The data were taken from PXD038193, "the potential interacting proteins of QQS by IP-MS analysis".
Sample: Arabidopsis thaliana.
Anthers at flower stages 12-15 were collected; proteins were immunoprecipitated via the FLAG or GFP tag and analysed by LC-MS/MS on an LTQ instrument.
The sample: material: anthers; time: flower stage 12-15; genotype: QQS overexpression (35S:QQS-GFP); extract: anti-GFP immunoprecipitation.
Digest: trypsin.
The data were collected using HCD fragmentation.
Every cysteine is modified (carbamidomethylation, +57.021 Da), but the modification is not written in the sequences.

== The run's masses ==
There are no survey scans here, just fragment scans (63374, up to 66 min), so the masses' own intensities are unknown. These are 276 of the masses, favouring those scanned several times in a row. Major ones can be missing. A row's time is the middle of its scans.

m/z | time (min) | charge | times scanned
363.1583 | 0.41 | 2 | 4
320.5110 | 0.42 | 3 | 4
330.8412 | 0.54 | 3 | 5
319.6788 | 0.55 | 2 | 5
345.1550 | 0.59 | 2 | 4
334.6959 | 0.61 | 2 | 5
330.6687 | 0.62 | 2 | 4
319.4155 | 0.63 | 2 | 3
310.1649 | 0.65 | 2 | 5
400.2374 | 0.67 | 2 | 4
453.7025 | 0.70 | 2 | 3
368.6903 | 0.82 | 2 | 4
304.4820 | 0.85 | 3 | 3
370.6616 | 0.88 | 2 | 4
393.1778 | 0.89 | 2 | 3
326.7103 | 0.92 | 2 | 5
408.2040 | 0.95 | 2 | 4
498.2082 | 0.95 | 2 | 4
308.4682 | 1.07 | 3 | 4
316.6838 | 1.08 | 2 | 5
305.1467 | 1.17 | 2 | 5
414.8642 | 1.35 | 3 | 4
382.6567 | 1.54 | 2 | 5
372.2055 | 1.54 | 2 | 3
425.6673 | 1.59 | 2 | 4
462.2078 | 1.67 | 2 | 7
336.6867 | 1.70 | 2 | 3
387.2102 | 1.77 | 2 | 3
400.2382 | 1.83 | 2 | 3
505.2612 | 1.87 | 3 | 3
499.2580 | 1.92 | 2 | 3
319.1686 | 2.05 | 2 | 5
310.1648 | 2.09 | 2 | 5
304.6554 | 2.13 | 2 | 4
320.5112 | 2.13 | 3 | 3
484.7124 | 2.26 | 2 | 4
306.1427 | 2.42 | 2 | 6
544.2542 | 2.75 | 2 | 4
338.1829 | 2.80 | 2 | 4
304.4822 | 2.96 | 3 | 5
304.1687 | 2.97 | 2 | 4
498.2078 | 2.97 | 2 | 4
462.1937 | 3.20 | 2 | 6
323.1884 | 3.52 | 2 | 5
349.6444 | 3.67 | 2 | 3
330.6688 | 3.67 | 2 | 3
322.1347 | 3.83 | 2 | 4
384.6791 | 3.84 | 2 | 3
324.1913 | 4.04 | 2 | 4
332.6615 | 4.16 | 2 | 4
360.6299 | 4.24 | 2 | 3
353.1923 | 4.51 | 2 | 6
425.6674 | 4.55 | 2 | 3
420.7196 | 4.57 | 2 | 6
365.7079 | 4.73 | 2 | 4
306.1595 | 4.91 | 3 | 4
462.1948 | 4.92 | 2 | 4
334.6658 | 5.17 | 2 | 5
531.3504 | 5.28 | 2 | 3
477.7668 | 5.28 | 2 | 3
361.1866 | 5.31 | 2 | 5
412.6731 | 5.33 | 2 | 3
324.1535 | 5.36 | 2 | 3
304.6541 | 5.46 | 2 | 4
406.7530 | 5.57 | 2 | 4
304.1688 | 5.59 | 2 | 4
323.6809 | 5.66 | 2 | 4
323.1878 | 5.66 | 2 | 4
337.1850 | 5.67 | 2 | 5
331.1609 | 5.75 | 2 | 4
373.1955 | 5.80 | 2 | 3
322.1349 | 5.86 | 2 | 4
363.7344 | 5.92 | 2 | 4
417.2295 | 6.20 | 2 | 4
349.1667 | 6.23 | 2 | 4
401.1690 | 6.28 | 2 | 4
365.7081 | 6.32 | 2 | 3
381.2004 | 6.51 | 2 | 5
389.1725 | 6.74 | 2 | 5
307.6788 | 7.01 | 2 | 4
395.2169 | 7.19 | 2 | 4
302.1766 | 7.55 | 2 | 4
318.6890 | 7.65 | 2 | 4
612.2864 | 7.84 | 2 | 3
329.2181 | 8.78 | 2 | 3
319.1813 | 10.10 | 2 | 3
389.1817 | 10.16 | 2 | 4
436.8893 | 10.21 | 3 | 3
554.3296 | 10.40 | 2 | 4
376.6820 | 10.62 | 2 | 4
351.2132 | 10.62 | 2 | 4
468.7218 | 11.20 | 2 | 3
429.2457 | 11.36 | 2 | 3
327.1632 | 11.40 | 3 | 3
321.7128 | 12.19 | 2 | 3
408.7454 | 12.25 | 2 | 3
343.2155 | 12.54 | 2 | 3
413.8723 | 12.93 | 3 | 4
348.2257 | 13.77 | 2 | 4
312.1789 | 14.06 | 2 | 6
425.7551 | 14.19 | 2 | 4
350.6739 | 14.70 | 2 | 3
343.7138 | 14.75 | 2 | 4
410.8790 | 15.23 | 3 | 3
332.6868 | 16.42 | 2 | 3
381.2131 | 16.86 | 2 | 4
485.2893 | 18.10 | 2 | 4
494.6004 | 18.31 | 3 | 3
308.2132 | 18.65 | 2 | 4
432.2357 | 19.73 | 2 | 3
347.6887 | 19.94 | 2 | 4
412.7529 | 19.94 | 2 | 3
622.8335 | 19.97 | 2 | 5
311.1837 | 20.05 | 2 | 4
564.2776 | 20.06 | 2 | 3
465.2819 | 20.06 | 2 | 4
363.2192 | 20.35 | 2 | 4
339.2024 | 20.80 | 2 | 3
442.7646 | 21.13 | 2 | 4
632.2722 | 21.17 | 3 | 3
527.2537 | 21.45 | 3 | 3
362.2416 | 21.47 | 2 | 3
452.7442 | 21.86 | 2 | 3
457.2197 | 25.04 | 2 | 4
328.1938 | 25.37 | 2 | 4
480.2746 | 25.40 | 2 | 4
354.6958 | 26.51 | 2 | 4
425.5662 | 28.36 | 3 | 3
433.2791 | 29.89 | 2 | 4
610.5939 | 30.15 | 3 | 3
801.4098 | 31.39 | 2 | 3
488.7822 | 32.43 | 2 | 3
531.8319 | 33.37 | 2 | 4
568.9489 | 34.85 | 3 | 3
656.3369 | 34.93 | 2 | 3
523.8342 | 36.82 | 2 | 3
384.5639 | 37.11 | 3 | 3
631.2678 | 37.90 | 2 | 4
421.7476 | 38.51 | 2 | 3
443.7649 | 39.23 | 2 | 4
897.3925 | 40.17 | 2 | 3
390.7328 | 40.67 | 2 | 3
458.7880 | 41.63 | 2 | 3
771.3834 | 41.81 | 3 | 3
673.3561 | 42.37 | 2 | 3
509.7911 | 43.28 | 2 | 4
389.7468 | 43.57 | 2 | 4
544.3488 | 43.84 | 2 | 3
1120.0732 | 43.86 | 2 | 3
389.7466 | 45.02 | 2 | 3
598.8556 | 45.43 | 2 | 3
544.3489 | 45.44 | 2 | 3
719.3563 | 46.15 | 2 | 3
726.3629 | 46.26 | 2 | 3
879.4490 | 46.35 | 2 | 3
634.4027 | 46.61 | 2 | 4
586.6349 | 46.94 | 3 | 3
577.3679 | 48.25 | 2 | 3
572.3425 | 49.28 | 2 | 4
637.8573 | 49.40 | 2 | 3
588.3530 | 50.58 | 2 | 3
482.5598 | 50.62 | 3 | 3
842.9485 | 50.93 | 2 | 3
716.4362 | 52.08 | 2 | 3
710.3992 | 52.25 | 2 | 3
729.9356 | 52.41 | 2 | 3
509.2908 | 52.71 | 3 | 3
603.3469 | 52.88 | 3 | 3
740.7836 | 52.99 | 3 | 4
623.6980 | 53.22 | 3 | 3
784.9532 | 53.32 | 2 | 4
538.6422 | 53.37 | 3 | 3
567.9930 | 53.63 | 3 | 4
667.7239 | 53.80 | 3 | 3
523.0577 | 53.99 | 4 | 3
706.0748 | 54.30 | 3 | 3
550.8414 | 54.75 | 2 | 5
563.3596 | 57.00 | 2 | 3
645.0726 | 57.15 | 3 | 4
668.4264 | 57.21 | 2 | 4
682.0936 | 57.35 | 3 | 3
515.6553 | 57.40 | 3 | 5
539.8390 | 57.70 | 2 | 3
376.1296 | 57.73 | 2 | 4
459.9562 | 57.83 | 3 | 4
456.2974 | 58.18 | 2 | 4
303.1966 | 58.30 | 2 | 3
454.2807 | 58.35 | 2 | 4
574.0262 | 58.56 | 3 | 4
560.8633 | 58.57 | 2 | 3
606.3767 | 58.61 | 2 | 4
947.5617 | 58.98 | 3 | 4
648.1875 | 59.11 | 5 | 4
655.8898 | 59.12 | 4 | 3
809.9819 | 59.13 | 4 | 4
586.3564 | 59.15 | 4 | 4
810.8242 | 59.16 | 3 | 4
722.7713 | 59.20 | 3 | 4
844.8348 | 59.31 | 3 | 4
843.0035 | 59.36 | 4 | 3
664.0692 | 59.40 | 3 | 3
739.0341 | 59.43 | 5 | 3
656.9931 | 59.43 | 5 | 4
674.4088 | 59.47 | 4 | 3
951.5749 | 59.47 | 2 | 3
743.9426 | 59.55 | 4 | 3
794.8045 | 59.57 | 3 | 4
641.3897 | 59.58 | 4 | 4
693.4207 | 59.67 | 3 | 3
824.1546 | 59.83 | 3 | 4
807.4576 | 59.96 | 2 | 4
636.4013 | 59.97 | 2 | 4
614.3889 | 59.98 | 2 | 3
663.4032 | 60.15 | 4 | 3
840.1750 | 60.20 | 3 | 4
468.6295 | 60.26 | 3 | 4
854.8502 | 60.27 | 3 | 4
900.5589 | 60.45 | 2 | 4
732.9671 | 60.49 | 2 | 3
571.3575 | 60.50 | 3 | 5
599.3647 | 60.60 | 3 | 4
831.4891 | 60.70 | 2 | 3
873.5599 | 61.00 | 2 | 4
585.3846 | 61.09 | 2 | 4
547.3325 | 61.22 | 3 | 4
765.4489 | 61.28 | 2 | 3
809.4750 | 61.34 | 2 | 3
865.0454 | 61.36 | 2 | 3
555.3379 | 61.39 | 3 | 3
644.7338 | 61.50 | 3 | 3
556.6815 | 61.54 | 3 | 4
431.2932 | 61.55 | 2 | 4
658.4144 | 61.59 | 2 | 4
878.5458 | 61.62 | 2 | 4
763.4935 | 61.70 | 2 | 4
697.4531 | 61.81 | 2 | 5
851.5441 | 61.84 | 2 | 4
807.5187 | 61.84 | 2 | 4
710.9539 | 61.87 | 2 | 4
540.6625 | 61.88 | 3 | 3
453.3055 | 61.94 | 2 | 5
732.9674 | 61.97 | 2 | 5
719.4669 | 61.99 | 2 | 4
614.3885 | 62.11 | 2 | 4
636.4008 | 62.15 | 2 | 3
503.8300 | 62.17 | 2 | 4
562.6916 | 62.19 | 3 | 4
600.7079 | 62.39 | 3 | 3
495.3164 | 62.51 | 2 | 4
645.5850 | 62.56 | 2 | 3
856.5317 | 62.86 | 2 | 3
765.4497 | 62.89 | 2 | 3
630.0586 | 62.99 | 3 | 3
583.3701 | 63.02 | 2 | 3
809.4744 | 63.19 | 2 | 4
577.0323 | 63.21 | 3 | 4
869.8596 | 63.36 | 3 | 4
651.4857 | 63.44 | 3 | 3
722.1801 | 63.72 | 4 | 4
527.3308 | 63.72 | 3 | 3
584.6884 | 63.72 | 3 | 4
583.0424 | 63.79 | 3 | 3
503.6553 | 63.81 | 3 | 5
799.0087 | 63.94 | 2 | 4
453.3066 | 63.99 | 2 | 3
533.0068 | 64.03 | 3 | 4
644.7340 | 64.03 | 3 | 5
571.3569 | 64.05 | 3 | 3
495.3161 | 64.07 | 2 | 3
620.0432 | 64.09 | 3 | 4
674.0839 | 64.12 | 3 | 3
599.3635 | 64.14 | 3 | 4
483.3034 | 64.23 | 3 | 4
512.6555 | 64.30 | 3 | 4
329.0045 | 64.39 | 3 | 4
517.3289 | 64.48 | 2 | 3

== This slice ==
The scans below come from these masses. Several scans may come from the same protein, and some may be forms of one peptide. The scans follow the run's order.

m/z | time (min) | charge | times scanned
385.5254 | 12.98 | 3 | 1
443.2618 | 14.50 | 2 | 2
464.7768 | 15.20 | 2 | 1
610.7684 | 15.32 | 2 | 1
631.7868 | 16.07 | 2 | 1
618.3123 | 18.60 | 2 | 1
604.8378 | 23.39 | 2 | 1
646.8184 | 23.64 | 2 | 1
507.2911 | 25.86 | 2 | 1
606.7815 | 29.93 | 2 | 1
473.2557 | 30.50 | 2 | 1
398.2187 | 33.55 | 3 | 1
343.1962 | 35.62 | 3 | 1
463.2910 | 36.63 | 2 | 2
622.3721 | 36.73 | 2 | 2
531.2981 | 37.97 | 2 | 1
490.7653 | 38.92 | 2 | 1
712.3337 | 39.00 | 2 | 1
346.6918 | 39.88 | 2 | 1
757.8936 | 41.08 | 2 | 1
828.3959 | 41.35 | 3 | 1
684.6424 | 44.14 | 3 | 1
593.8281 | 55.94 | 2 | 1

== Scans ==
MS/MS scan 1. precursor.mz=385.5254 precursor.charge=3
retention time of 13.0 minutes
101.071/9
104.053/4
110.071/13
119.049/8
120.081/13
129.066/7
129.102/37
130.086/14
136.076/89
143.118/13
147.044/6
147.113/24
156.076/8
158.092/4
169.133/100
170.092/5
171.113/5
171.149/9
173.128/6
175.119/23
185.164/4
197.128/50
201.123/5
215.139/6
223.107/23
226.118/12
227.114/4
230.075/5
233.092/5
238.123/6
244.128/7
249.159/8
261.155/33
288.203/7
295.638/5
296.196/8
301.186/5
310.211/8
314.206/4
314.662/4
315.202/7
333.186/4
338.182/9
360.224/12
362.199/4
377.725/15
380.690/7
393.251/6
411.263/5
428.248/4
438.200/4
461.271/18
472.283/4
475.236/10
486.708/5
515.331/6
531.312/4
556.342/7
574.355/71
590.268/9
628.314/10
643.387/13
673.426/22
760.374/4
ID: SYYLGTHTGR
How sure: toss-up
Protein: Cullin-3A (CUL3A, Q9ZVH4) (or a close relative), if the peptide is right
Peak annotations: 110.071 = H immonium | 136.076 = Y immonium | 158.092 = y1-17 | 175.119 = y1 | 223.107 = a2 | 227.114 = y4-17(2+) | 233.092 = b2-18 | 314.662 = y6(2+) | 333.186 = y3 | 362.199 = y7-18(2+) | 628.314 = y6

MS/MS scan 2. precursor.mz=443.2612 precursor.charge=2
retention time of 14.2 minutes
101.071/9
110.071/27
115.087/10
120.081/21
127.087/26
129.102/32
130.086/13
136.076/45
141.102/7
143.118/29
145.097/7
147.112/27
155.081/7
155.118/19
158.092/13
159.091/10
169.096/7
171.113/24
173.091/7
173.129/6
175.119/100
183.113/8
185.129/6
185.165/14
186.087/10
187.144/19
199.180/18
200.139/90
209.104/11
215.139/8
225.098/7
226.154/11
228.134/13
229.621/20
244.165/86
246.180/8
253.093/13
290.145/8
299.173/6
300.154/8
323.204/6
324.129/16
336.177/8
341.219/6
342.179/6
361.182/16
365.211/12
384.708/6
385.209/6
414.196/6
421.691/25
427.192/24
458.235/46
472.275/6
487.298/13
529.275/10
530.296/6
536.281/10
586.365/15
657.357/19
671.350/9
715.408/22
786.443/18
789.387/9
ID: VAEVAQIR
How sure: near certain
Protein: Nuclear pore complex protein GP210 (GB210, F4KHD8)
Peak annotations: 101.071 = Q immonium | 143.118 = a2 | 158.092 = y1-17 | 171.113 = b2 | 175.119 = y1 | 299.173 = internal VAQ | 300.154 = b3 | 385.209 = y7-17(2+) | 487.298 = y4 | 586.365 = y5 | 715.408 = y6 | 786.443 = y7

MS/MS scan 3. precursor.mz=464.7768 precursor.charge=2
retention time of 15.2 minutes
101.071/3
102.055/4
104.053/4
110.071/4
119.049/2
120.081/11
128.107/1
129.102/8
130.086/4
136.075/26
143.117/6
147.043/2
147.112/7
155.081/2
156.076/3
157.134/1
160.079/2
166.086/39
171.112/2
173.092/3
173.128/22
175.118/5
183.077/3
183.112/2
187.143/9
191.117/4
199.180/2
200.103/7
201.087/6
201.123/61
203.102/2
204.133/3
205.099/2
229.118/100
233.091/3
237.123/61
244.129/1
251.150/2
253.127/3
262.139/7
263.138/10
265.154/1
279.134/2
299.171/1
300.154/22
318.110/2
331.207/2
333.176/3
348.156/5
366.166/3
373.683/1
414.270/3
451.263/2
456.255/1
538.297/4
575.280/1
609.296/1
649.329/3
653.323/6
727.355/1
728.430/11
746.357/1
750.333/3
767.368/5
ID: TVTNVGPIK
How sure: very likely
Protein: Subtilisin-like protease SBT3.13 (SBT3.13, Q8GUK4) (or a close relative)
Peak annotations: 129.102 = y1-18 | 130.086 = y1-17 | 147.112 = y1 | 173.128 = a2 | 183.112 = b2-18 | 201.123 = b2 | 414.270 = y4 | 456.255 = precursor-17(2+) | 728.430 = y7

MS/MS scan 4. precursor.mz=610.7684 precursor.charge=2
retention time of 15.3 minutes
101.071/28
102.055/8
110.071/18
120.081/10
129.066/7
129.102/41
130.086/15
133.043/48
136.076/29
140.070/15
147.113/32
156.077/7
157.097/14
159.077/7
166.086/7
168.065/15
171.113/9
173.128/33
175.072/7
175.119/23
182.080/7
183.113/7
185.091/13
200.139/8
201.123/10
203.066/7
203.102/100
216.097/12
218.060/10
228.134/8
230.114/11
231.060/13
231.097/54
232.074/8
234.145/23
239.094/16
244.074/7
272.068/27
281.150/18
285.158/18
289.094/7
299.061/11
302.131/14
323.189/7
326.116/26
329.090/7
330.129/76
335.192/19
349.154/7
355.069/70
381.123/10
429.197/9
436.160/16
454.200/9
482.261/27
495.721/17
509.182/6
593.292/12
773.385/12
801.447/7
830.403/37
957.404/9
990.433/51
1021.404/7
ID: TECGYQFTSK
How sure: near certain
Protein: Cullin-3A (CUL3A, Q9ZVH4) (or a close relative)
Peak annotations: 101.071 = Q immonium | 102.055 = E immonium | 120.081 = F immonium | 129.102 = y1-18 | 130.086 = y1-17 | 133.043 = C(cam) immonium | 136.076 = Y immonium | 147.113 = y1 | 203.102 = a2 | 231.097 = b2 | 234.145 = y2 | 335.192 = y3 | 381.123 = internal CGY | 482.261 = y4 | 495.721 = y8(2+) | 509.182 = internal CGYQ | 593.292 = y5-17 | 773.385 = y6 | 830.403 = y7 | 990.433 = y8

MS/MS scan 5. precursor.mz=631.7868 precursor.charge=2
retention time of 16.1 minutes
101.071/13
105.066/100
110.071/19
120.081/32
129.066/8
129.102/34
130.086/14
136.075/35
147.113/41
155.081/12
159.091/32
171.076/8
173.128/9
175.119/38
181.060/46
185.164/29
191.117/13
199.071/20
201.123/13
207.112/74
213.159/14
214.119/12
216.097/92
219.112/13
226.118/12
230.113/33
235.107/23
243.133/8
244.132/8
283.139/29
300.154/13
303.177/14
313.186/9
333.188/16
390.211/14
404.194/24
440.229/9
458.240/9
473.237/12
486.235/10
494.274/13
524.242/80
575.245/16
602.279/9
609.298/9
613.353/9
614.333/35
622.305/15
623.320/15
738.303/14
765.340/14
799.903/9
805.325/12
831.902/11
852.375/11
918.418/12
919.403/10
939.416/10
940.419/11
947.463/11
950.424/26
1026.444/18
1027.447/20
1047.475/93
ID: SQPGQYEYYK
How sure: near certain
Protein: RING-type E3 ubiquitin transferase (AT9943_LOCUS14288, A0A7G2EW26)
Peak annotations: 101.071 = Q immonium | 129.102 = y1-18 | 130.086 = y1-17 | 136.075 = Y immonium | 147.113 = y1 | 199.071 = b2-17 | 216.097 = b2 | 283.139 = internal QPG | 473.237 = y3 | 524.242 = y8(2+) | 575.245 = internal PGQYE | 602.279 = y4 | 738.303 = internal PGQYEY | 765.340 = y5 | 950.424 = y7 | 1047.475 = y8
Probably co-isolated: SFSSGGEDGYVR (2+), giving 175.119 = y1 | 235.107 = b2 | 494.274 = y4 | 609.298 = y5 | 939.416 = y9 | 1026.444 = y10

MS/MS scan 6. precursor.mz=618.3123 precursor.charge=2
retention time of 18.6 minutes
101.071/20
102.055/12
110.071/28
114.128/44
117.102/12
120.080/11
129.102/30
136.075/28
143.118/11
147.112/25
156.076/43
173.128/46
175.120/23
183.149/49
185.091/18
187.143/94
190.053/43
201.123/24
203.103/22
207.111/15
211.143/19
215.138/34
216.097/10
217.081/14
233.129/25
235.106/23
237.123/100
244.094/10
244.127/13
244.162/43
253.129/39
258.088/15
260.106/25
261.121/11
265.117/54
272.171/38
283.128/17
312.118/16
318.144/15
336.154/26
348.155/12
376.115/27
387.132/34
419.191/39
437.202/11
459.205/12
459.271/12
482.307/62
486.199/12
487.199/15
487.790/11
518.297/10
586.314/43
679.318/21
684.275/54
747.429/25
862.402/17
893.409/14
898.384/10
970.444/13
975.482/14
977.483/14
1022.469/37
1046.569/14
ID: [+42.0106]-M[+15.9949]EGIQHPIPR
How sure: near certain
Protein: PHD finger protein ALFIN-LIKE 7 (AL7, Q8LA16)
Peak annotations: 101.071 = Q immonium | 102.055 = E immonium | 110.071 = H immonium | 175.120 = y1 | 190.053 = b1 | 272.171 = y2 | 312.118 = b3-64 | 376.115 = b3 | 459.271 = y8(2+) | 482.307 = y4 | 586.314 = precursor-64(2+) | 747.429 = y6 | 1046.569 = y9

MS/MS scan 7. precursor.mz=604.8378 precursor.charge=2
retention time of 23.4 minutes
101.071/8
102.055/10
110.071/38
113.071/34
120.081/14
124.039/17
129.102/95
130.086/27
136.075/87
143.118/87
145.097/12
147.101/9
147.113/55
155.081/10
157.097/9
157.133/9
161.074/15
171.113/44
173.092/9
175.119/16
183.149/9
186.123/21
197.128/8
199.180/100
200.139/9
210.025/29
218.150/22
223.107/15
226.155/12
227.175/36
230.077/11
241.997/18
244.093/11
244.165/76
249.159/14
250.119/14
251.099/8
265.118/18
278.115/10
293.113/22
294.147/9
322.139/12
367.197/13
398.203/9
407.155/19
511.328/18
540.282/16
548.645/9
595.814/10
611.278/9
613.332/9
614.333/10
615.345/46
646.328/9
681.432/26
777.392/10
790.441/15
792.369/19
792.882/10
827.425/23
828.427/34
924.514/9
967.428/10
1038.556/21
ID: AVNDQGLGPIPK
How sure: near certain
Protein: Subtilisin-like protease SBT3.13 (SBT3.13, Q8GUK4)
Peak annotations: 101.071 = Q immonium | 129.102 = y1-18 | 130.086 = y1-17 | 143.118 = a2 | 147.113 = y1 | 171.113 = b2 | 226.155 = y2-18 | 244.165 = y2 | 511.328 = y5 | 681.432 = y7 | 924.514 = y9 | 1038.556 = y10

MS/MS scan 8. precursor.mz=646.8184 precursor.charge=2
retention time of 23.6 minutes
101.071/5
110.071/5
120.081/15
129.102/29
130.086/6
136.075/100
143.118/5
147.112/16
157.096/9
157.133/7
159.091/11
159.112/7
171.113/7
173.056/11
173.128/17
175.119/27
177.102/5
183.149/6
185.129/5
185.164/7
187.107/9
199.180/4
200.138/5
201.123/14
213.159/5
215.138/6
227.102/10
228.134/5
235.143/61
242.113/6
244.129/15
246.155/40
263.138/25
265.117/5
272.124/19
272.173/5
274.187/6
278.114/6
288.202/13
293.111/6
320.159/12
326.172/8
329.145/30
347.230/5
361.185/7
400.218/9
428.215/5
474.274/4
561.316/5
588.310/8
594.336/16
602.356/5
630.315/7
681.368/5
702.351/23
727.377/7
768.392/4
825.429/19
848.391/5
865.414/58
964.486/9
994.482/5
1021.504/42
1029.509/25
ID: DGVGVYNNLDAR
How sure: near certain
Protein: Small ribosomal subunit protein uS3m (RPS3, Q95749)
Peak annotations: 129.102 = internal GV-28 | 136.075 = Y immonium | 157.096 = internal GV | 173.056 = b2 | 175.119 = y1 | 200.138 = internal NL-28 | 228.134 = internal NL | 235.143 = internal VY-28 | 244.129 = a3 | 246.155 = y2 | 263.138 = internal VY | 272.124 = b3 | 278.114 = internal YN | 320.159 = internal GVY | 329.145 = b4 | 361.185 = y3 | 400.218 = a5 | 428.215 = b5 | 474.274 = y4 | 588.310 = y5 | 702.351 = y6 | 848.391 = y7-17 | 865.414 = y7 | 964.486 = y8 | 1021.504 = y9

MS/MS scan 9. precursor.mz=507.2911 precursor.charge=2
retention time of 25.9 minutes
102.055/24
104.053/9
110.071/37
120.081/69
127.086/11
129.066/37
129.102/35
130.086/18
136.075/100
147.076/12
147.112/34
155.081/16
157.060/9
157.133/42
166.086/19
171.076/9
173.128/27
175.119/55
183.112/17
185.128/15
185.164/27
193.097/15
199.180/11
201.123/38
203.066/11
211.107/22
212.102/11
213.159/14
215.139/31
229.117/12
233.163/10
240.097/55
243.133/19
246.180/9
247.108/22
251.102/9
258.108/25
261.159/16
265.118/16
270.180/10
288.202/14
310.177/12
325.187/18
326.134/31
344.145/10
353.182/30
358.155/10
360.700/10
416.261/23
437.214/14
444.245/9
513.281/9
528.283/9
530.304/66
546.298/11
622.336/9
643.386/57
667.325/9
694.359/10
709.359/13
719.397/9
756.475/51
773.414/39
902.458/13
ID: EQLLNQLR
How sure: near certain
Protein: Small ribosomal subunit protein uS3m (RPS3, Q95749)
Peak annotations: 102.055 = a1 | 175.119 = y1 | 240.097 = b2-18 | 258.108 = b2 | 288.202 = y2 | 353.182 = b3-18 | 416.261 = y3 | 513.281 = y4-17 | 530.304 = y4 | 643.386 = y5 | 756.475 = y6

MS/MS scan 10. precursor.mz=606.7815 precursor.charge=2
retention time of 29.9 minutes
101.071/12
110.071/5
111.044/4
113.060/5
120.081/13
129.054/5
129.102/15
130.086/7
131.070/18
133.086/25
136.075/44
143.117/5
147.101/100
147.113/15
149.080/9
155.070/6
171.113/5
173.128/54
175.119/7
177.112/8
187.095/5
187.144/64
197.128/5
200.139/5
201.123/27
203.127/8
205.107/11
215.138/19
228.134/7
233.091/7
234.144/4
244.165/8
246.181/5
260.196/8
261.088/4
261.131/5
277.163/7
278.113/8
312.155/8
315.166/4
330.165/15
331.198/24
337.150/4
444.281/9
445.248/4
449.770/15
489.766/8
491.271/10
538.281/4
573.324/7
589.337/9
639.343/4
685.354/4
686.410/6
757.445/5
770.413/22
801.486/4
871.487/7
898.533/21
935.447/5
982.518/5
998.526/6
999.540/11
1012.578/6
ID: YNSYFYEVK
How sure: near certain
Protein: Small ribosomal subunit protein uS3m (RPS3, Q95749)
Peak annotations: 120.081 = F immonium | 129.102 = y1-18 | 130.086 = y1-17 | 136.075 = Y immonium | 147.113 = y1 | 246.181 = y2 | 261.088 = b2-17 | 261.131 = y4-17(2+) | 278.113 = b2 | 337.150 = a3 | 538.281 = y4 | 685.354 = y5 | 935.447 = y7
Probably co-isolated: TIQNALELPSK (2+), giving 215.138 = b2 | 234.144 = y2 | 331.198 = y3 | 444.281 = y4 | 573.324 = y5 | 686.410 = y6 | 757.445 = y7 | 871.487 = y8 | 999.540 = y9

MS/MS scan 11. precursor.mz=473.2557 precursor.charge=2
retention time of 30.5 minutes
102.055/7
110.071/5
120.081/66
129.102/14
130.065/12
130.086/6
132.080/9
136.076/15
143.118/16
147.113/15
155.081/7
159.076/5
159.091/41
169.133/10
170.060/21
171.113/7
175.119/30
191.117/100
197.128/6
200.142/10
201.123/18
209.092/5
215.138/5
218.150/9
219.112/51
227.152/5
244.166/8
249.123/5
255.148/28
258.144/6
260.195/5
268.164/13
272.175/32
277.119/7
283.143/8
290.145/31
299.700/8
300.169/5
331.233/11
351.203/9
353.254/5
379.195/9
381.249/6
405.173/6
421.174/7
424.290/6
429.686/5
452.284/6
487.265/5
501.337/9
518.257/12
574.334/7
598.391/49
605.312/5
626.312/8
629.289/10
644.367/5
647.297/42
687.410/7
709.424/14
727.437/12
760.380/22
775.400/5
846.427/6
ID: VADVDWIK
How sure: very likely
Protein: Nuclear pore complex protein GP210 (GB210, F4KHD8)
Peak annotations: 129.102 = y1-18 | 130.086 = y1-17 | 143.118 = a2 | 147.113 = y1 | 159.091 = W immonium | 171.113 = b2 | 258.144 = a3 | 260.195 = y2 | 379.195 = y6-18(2+) | 775.400 = y6 | 846.427 = y7
Probably co-isolated: WLELDDR (2+), giving 175.119 = y1 | 290.145 = y2 | 300.169 = b2 | 405.173 = y3 | 518.257 = y4 | 647.297 = y5 | 760.380 = y6

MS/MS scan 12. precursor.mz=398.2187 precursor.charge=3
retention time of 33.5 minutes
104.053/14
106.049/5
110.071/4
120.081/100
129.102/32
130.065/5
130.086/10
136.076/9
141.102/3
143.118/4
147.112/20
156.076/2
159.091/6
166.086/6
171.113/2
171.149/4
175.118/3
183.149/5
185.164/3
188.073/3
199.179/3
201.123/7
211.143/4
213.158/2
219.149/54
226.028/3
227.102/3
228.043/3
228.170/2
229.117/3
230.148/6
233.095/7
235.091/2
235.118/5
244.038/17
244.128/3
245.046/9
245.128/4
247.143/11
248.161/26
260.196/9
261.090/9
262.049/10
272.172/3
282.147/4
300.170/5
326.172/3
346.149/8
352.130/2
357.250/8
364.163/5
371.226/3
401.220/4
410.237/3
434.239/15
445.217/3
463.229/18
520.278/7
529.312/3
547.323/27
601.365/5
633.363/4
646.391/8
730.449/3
ID: HPEVPLMEIK
How sure: near certain
Protein: hypothetical protein (AT9943_LOCUS17567, A0A7G2F3G0)
Peak annotations: 104.053 = M immonium | 110.071 = H immonium | 129.102 = y1-18 | 130.086 = y1-17 | 147.112 = y1 | 235.118 = b2 | 260.196 = y2 | 346.149 = b3-18 | 364.163 = b3 | 371.226 = y3-18 | 445.217 = b4-18 | 463.229 = b4 | 520.278 = y4 | 633.363 = y5

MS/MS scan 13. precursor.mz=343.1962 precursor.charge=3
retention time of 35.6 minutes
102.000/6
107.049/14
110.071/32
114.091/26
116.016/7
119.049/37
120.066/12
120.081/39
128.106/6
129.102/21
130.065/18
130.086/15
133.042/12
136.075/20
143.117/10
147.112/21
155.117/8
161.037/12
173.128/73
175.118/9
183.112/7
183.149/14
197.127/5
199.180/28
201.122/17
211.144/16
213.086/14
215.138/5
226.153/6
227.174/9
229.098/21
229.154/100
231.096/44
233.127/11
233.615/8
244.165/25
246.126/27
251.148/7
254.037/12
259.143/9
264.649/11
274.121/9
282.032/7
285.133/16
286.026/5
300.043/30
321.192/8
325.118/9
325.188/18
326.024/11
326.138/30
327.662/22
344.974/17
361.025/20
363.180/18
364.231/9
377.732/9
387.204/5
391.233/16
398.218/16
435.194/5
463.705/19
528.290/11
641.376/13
ID: CIILHFPK
How sure: near certain
Protein: Small ribosomal subunit protein uS3m (RPS3, Q95749)
Peak annotations: 110.071 = H immonium | 120.081 = F immonium | 129.102 = y1-18 | 130.086 = y1-17 | 133.042 = a1 | 147.112 = y1 | 226.153 = y2-18 | 244.165 = y2 | 246.126 = a2 | 264.649 = y4(2+) | 274.121 = b2 | 321.192 = y5(2+) | 364.231 = internal ILH | 377.732 = y6(2+) | 387.204 = b3 | 391.233 = y3 | 398.218 = internal LHF | 528.290 = y4 | 641.376 = y5

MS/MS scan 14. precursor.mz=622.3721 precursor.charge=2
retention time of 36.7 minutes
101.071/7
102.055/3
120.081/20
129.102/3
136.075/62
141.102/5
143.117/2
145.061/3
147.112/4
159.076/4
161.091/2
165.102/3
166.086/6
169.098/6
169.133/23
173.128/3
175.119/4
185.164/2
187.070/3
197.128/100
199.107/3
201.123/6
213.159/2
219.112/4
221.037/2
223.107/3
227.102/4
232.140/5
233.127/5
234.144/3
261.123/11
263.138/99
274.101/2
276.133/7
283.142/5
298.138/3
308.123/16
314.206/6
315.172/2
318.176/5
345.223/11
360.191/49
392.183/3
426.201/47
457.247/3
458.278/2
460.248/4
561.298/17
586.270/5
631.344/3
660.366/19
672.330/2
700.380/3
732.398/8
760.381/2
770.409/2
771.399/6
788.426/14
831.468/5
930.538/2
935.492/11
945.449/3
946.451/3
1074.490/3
ID: SILVVGATGTLGR
How sure: toss-up
Protein: hypothetical protein (AT9943_LOCUS17567, A0A7G2F3G0), if the peptide is right
Peak annotations: 173.128 = a2 | 175.119 = y1 | 201.123 = b2 | 232.140 = y2 | 314.206 = b3 | 345.223 = y3 | 732.398 = y8 | 831.468 = y9 | 930.538 = y10

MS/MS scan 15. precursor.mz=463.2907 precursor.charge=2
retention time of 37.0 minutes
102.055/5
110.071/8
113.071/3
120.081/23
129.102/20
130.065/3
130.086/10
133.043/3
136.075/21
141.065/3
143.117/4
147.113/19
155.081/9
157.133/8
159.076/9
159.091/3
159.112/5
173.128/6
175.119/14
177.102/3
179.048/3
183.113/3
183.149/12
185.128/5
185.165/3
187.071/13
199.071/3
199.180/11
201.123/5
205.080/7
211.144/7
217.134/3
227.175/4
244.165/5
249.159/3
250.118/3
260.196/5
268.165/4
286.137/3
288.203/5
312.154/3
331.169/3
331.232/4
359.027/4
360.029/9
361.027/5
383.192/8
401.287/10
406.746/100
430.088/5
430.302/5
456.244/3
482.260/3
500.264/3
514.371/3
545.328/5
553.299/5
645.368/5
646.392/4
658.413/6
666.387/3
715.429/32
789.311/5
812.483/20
ID: IPGIDVALK
How sure: near certain
Protein: Probable hydroxyacylglutathione hydrolase 2, chloroplastic (GLX2-4, Q8LDW8)
Peak annotations: 129.102 = y1-18 | 130.086 = y1-17 | 147.113 = y1 | 155.081 = internal PG | 157.133 = internal AL-28 | 183.149 = a2 | 185.128 = internal AL | 211.144 = b2 | 260.196 = y2 | 268.165 = b3 | 286.137 = internal GID | 331.232 = y3 | 383.192 = internal PGID | 406.746 = y8(2+) | 430.302 = y4 | 482.260 = internal PGIDV | 545.328 = y5 | 553.299 = internal PGIDVA | 658.413 = y6 | 666.387 = b7 | 715.429 = y7 | 812.483 = y8

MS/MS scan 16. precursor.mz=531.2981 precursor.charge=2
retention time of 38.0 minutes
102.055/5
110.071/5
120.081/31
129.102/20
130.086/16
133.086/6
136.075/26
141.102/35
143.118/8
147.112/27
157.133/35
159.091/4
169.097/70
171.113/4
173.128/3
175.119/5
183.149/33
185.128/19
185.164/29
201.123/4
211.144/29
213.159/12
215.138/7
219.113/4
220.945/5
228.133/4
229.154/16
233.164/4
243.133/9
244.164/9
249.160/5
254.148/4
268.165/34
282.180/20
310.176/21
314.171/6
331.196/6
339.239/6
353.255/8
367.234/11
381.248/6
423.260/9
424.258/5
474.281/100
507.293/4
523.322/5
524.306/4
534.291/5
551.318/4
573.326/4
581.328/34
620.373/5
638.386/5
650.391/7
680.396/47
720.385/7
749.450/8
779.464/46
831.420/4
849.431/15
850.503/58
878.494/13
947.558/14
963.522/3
ID: VLEFLESPK
How sure: near certain
Protein: DEK domain-containing chromatin-associated protein 2 (DEK2, Q84JB7)
Peak annotations: 102.055 = E immonium | 120.081 = F immonium | 129.102 = y1-18 | 130.086 = y1-17 | 147.112 = y1 | 185.164 = a2 | 213.159 = b2 | 244.164 = y2 | 314.171 = y3-17 | 331.196 = y3 | 573.326 = y5 | 720.385 = y6 | 831.420 = y7-18 | 849.431 = y7
Probably co-isolated: LPAVVGTLYK (2+), giving 211.144 = b2 | 282.180 = b3 | 310.176 = y2 | 381.248 = b4 | 423.260 = y3 | 524.306 = y4 | 581.328 = y5 | 638.386 = b7 | 680.396 = y6 | 779.464 = y7 | 850.503 = y8 | 947.558 = y9

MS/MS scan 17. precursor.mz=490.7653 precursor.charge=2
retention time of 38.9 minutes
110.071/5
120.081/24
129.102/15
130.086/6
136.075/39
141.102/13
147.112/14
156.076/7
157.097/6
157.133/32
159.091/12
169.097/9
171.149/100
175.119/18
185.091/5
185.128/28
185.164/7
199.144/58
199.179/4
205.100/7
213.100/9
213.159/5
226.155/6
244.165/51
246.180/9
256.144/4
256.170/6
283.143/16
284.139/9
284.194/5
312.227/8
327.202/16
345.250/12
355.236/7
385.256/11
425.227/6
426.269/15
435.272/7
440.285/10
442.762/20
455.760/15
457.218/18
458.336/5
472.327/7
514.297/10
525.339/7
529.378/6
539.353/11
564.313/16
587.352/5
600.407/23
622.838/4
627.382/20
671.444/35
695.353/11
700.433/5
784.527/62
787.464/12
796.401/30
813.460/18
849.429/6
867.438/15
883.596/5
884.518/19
ID: IATMELFR
How sure: near certain
Protein: DNA damage-binding protein 1b (DDB1B, O49552)
Peak annotations: 120.081 = F immonium | 157.133 = a2 | 175.119 = y1 | 185.128 = b2 | 435.272 = y3 | 564.313 = y4 | 695.353 = y5 | 796.401 = y6 | 849.429 = y7-18 | 867.438 = y7

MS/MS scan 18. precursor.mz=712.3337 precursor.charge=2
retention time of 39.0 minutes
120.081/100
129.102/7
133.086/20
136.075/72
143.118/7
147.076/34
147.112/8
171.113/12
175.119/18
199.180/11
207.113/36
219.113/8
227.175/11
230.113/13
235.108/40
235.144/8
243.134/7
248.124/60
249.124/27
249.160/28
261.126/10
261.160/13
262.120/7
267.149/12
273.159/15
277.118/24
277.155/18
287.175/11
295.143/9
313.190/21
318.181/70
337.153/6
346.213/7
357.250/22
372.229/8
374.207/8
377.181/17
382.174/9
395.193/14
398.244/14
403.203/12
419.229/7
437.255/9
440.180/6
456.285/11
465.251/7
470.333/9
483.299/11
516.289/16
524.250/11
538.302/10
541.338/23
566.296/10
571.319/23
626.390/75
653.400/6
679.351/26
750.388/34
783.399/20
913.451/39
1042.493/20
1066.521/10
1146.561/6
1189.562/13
ID: YAFEYAYLNNR
How sure: near certain
Protein: hypothetical protein (AT9943_LOCUS17567, A0A7G2F3G0) (or a close relative)
Peak annotations: 120.081 = F immonium | 136.075 = Y immonium | 175.119 = y1 | 207.113 = a2 | 235.108 = b2 | 382.174 = b3 | 403.203 = y3 | 440.180 = internal FEY | 516.289 = y4 | 679.351 = y5 | 750.388 = y6 | 913.451 = y7 | 1042.493 = y8 | 1189.562 = y9

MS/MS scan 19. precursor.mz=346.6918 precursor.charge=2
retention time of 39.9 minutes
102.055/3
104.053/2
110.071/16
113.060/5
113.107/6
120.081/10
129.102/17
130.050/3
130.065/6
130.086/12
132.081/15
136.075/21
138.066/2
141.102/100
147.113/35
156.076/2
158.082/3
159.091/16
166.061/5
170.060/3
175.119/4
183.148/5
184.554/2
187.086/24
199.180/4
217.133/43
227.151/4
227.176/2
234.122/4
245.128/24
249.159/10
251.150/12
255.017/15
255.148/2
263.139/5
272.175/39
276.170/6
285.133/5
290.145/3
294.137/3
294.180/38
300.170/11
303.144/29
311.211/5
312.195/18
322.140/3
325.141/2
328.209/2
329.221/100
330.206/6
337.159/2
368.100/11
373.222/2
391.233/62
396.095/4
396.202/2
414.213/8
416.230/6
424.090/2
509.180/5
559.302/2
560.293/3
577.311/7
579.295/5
ID: no confident match

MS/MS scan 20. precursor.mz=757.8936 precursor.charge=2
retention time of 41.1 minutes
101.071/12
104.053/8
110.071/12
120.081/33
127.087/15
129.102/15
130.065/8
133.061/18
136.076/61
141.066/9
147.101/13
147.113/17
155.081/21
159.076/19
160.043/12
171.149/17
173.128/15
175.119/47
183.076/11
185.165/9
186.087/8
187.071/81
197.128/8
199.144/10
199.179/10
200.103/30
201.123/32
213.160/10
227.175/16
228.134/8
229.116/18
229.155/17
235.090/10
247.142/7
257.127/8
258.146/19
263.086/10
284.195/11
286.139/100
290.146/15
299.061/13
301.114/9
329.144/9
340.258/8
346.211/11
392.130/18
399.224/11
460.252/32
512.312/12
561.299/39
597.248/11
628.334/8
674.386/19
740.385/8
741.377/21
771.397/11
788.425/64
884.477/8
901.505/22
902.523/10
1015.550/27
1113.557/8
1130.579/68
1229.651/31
ID: GEVVDNLNLTGLDR
How sure: near certain
Protein: Ribosome production factor 2 homolog (At3g23620, Q9LUG5)
Peak annotations: 159.076 = a2 | 171.149 = internal VV-28 | 175.119 = y1 | 187.071 = b2 | 199.144 = internal VV | 201.123 = internal EV-28 | 228.134 = internal NL | 229.116 = internal EV | 258.146 = a3 | 286.139 = b3 | 290.146 = y2 | 329.144 = internal VDN | 460.252 = y4 | 561.299 = y5 | 597.248 = b6-17 | 674.386 = y6 | 771.397 = y7-17 | 788.425 = y7 | 884.477 = y8-17 | 901.505 = y8 | 1015.550 = y9 | 1113.557 = y10-17 | 1130.579 = y10 | 1229.651 = y11

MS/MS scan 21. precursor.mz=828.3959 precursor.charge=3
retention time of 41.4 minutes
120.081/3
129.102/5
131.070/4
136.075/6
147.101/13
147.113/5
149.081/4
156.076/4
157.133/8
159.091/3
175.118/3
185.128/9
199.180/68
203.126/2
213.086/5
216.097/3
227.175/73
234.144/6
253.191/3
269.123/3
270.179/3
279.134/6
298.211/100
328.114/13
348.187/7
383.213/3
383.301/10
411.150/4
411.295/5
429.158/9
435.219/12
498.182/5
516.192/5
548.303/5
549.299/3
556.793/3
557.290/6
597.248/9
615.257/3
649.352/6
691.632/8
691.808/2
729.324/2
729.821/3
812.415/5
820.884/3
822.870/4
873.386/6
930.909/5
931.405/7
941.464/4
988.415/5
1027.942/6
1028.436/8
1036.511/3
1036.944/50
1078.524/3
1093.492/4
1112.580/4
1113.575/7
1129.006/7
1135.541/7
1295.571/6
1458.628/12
ID: IIALPDDTSVYCGHEYTLSNSK
How sure: near certain
Protein: Probable hydroxyacylglutathione hydrolase 2, chloroplastic (GLX2-4, Q8LDW8)
Peak annotations: 129.102 = y1-18 | 136.075 = Y immonium | 147.113 = y1 | 157.133 = internal IA-28 | 185.128 = internal IA | 199.180 = a2 | 213.086 = internal PD | 227.175 = b2 | 234.144 = y2 | 298.211 = b3 | 328.114 = internal PDD | 348.187 = y3 | 383.301 = a4 | 411.295 = b4 | 429.158 = internal PDDT | 435.219 = y4 | 516.192 = internal PDDTS | 548.303 = y5 | 615.257 = internal PDDTSV | 649.352 = y6 | 729.324 = y19(3+) | 729.821 = y12(2+) | 812.415 = y7 | 822.870 = y14(2+) | 873.386 = y15(2+) | 930.909 = y16(2+) | 931.405 = y16(2+)+i | 941.464 = y8 | 988.415 = y17(2+) | 1027.942 = y18-18(2+) | 1028.436 = y18-17(2+) | 1036.944 = y18(2+) | 1078.524 = y9 | 1093.492 = y19(2+) | 1129.006 = y20(2+) | 1135.541 = y10 | 1295.571 = y11 | 1458.628 = y12

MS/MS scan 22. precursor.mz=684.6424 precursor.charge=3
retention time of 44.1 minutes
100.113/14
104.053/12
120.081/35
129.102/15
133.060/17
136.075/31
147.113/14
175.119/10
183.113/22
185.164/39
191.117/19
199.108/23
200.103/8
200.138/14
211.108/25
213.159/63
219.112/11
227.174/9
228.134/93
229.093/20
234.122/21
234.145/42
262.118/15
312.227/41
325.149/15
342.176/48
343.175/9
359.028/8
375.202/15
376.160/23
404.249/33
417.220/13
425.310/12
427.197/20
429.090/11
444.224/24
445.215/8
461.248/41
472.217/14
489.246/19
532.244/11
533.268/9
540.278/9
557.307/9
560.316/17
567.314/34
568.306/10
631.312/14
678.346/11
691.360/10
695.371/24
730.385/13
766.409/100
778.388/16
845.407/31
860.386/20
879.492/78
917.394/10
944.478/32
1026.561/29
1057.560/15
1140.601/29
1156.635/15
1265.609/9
ID: unassigned
Part of the spectrum fits: LNNFLAQYGISK (2+), giving 147.113 = y1 | 228.134 = b2 | 234.145 = y2 | 342.176 = b3 | 404.249 = y4 | 489.246 = b4 | 567.314 = y5 | 695.371 = y6 | 766.409 = y7 | 879.492 = y8 | 1026.561 = y9 | 1140.601 = y10

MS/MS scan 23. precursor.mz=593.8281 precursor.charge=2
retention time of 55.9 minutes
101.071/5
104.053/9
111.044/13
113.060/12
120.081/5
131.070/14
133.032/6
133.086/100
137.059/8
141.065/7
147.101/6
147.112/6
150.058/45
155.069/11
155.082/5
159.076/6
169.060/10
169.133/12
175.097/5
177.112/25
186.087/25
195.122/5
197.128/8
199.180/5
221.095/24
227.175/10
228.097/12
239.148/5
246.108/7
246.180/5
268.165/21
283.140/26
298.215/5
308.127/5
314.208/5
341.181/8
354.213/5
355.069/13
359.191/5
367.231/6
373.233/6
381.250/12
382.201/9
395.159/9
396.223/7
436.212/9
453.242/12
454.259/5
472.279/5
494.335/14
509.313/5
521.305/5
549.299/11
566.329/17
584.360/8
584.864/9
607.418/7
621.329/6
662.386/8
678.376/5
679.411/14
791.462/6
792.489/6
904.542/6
ID: ANPVALLLSSAM
How sure: near certain
Protein: hypothetical protein (AT9943_LOCUS17567, A0A7G2F3G0) (or a close relative)
Peak annotations: 104.053 = M immonium | 150.058 = y1 | 169.060 = b2-17 | 186.087 = b2 | 221.095 = y2 | 228.097 = internal SSA-18 | 246.108 = internal SSA | 268.165 = internal PVA | 283.140 = b3 | 308.127 = y3 | 314.208 = internal LLS | 359.191 = internal LSSA | 381.250 = internal PVAL | 395.159 = y4 | 453.242 = b5 | 494.335 = internal PVALL | 549.299 = b6-17 | 566.329 = b6 | 607.418 = internal PVALLL | 621.329 = y6 | 662.386 = b7-17 | 679.411 = b7 | 792.489 = b8

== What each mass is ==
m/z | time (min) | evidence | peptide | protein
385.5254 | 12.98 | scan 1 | SYYLGTHTGR (only a guess) | CUL3A (or a close relative), if the peptide is right
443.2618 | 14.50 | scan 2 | VAEVAQIR | GB210
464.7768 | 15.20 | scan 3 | TVTNVGPIK | SBT3.13 (or a close relative)
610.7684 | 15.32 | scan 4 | TECGYQFTSK | CUL3A (or a close relative)
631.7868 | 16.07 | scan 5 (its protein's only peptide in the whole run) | SQPGQYEYYK | RING-type E3 ubiquitin transferase (A0A7G2EW26) (rests on one peptide)
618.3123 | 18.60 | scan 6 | [+42.0106]-M[+15.9949]EGIQHPIPR | AL7
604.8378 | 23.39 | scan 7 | AVNDQGLGPIPK | SBT3.13
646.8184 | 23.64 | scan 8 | DGVGVYNNLDAR | RPS3
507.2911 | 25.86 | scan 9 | EQLLNQLR | RPS3
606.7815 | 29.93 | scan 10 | YNSYFYEVK | RPS3
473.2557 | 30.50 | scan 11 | VADVDWIK | GB210
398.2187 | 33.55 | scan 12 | HPEVPLMEIK | hypothetical protein (A0A7G2F3G0)
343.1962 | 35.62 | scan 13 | CIILHFPK | RPS3
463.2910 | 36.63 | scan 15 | IPGIDVALK | GLX2-4
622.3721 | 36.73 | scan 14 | SILVVGATGTLGR (uncertain) | hypothetical protein (A0A7G2F3G0), if the peptide is right
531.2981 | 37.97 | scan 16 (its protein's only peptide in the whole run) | VLEFLESPK | DEK2 (rests on one peptide)
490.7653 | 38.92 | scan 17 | IATMELFR | DDB1B
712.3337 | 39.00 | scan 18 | YAFEYAYLNNR | hypothetical protein (A0A7G2F3G0) (or a close relative)
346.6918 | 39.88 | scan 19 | not assigned | -
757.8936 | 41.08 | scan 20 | GEVVDNLNLTGLDR | At3g23620
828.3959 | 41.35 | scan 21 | IIALPDDTSVYCGHEYTLSNSK | GLX2-4
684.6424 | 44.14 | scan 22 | not assigned | -
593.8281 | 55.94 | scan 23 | ANPVALLLSSAM | hypothetical protein (A0A7G2F3G0) (or a close relative)

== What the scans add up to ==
- Scans 2 and 11: 2 peptides of Nuclear pore complex protein GP210 (GB210, F4KHD8). These scans cover residues 1032-1039 and 1432-1439 of its 1923 residues.
- Scans 3 and 7: 2 peptides of Subtilisin-like protease SBT3.13 (SBT3.13, Q8GUK4). These scans cover residues 171-182 and 684-692 of its 766 residues. 1 of the peptides could also come from a close relative.
- Scans 8, 9, 10 and 13: 4 peptides of Small ribosomal subunit protein uS3m (RPS3, Q95749). These scans cover residues 60-67, 345-364 and 413-421 of its 556 residues.
- Scans 12, 18 and 23: 3 peptides of hypothetical protein (AT9943_LOCUS17567, A0A7G2F3G0). These scans cover residues 183-193, 290-301 and 551-560 of its 752 residues. 2 of the peptides could also come from a close relative. Scan 14 may belong here too.
- Scans 15 and 21: 2 peptides of Probable hydroxyacylglutathione hydrolase 2, chloroplastic (GLX2-4, Q8LDW8). These scans cover residues 159-167 and 231-252 of its 331 residues.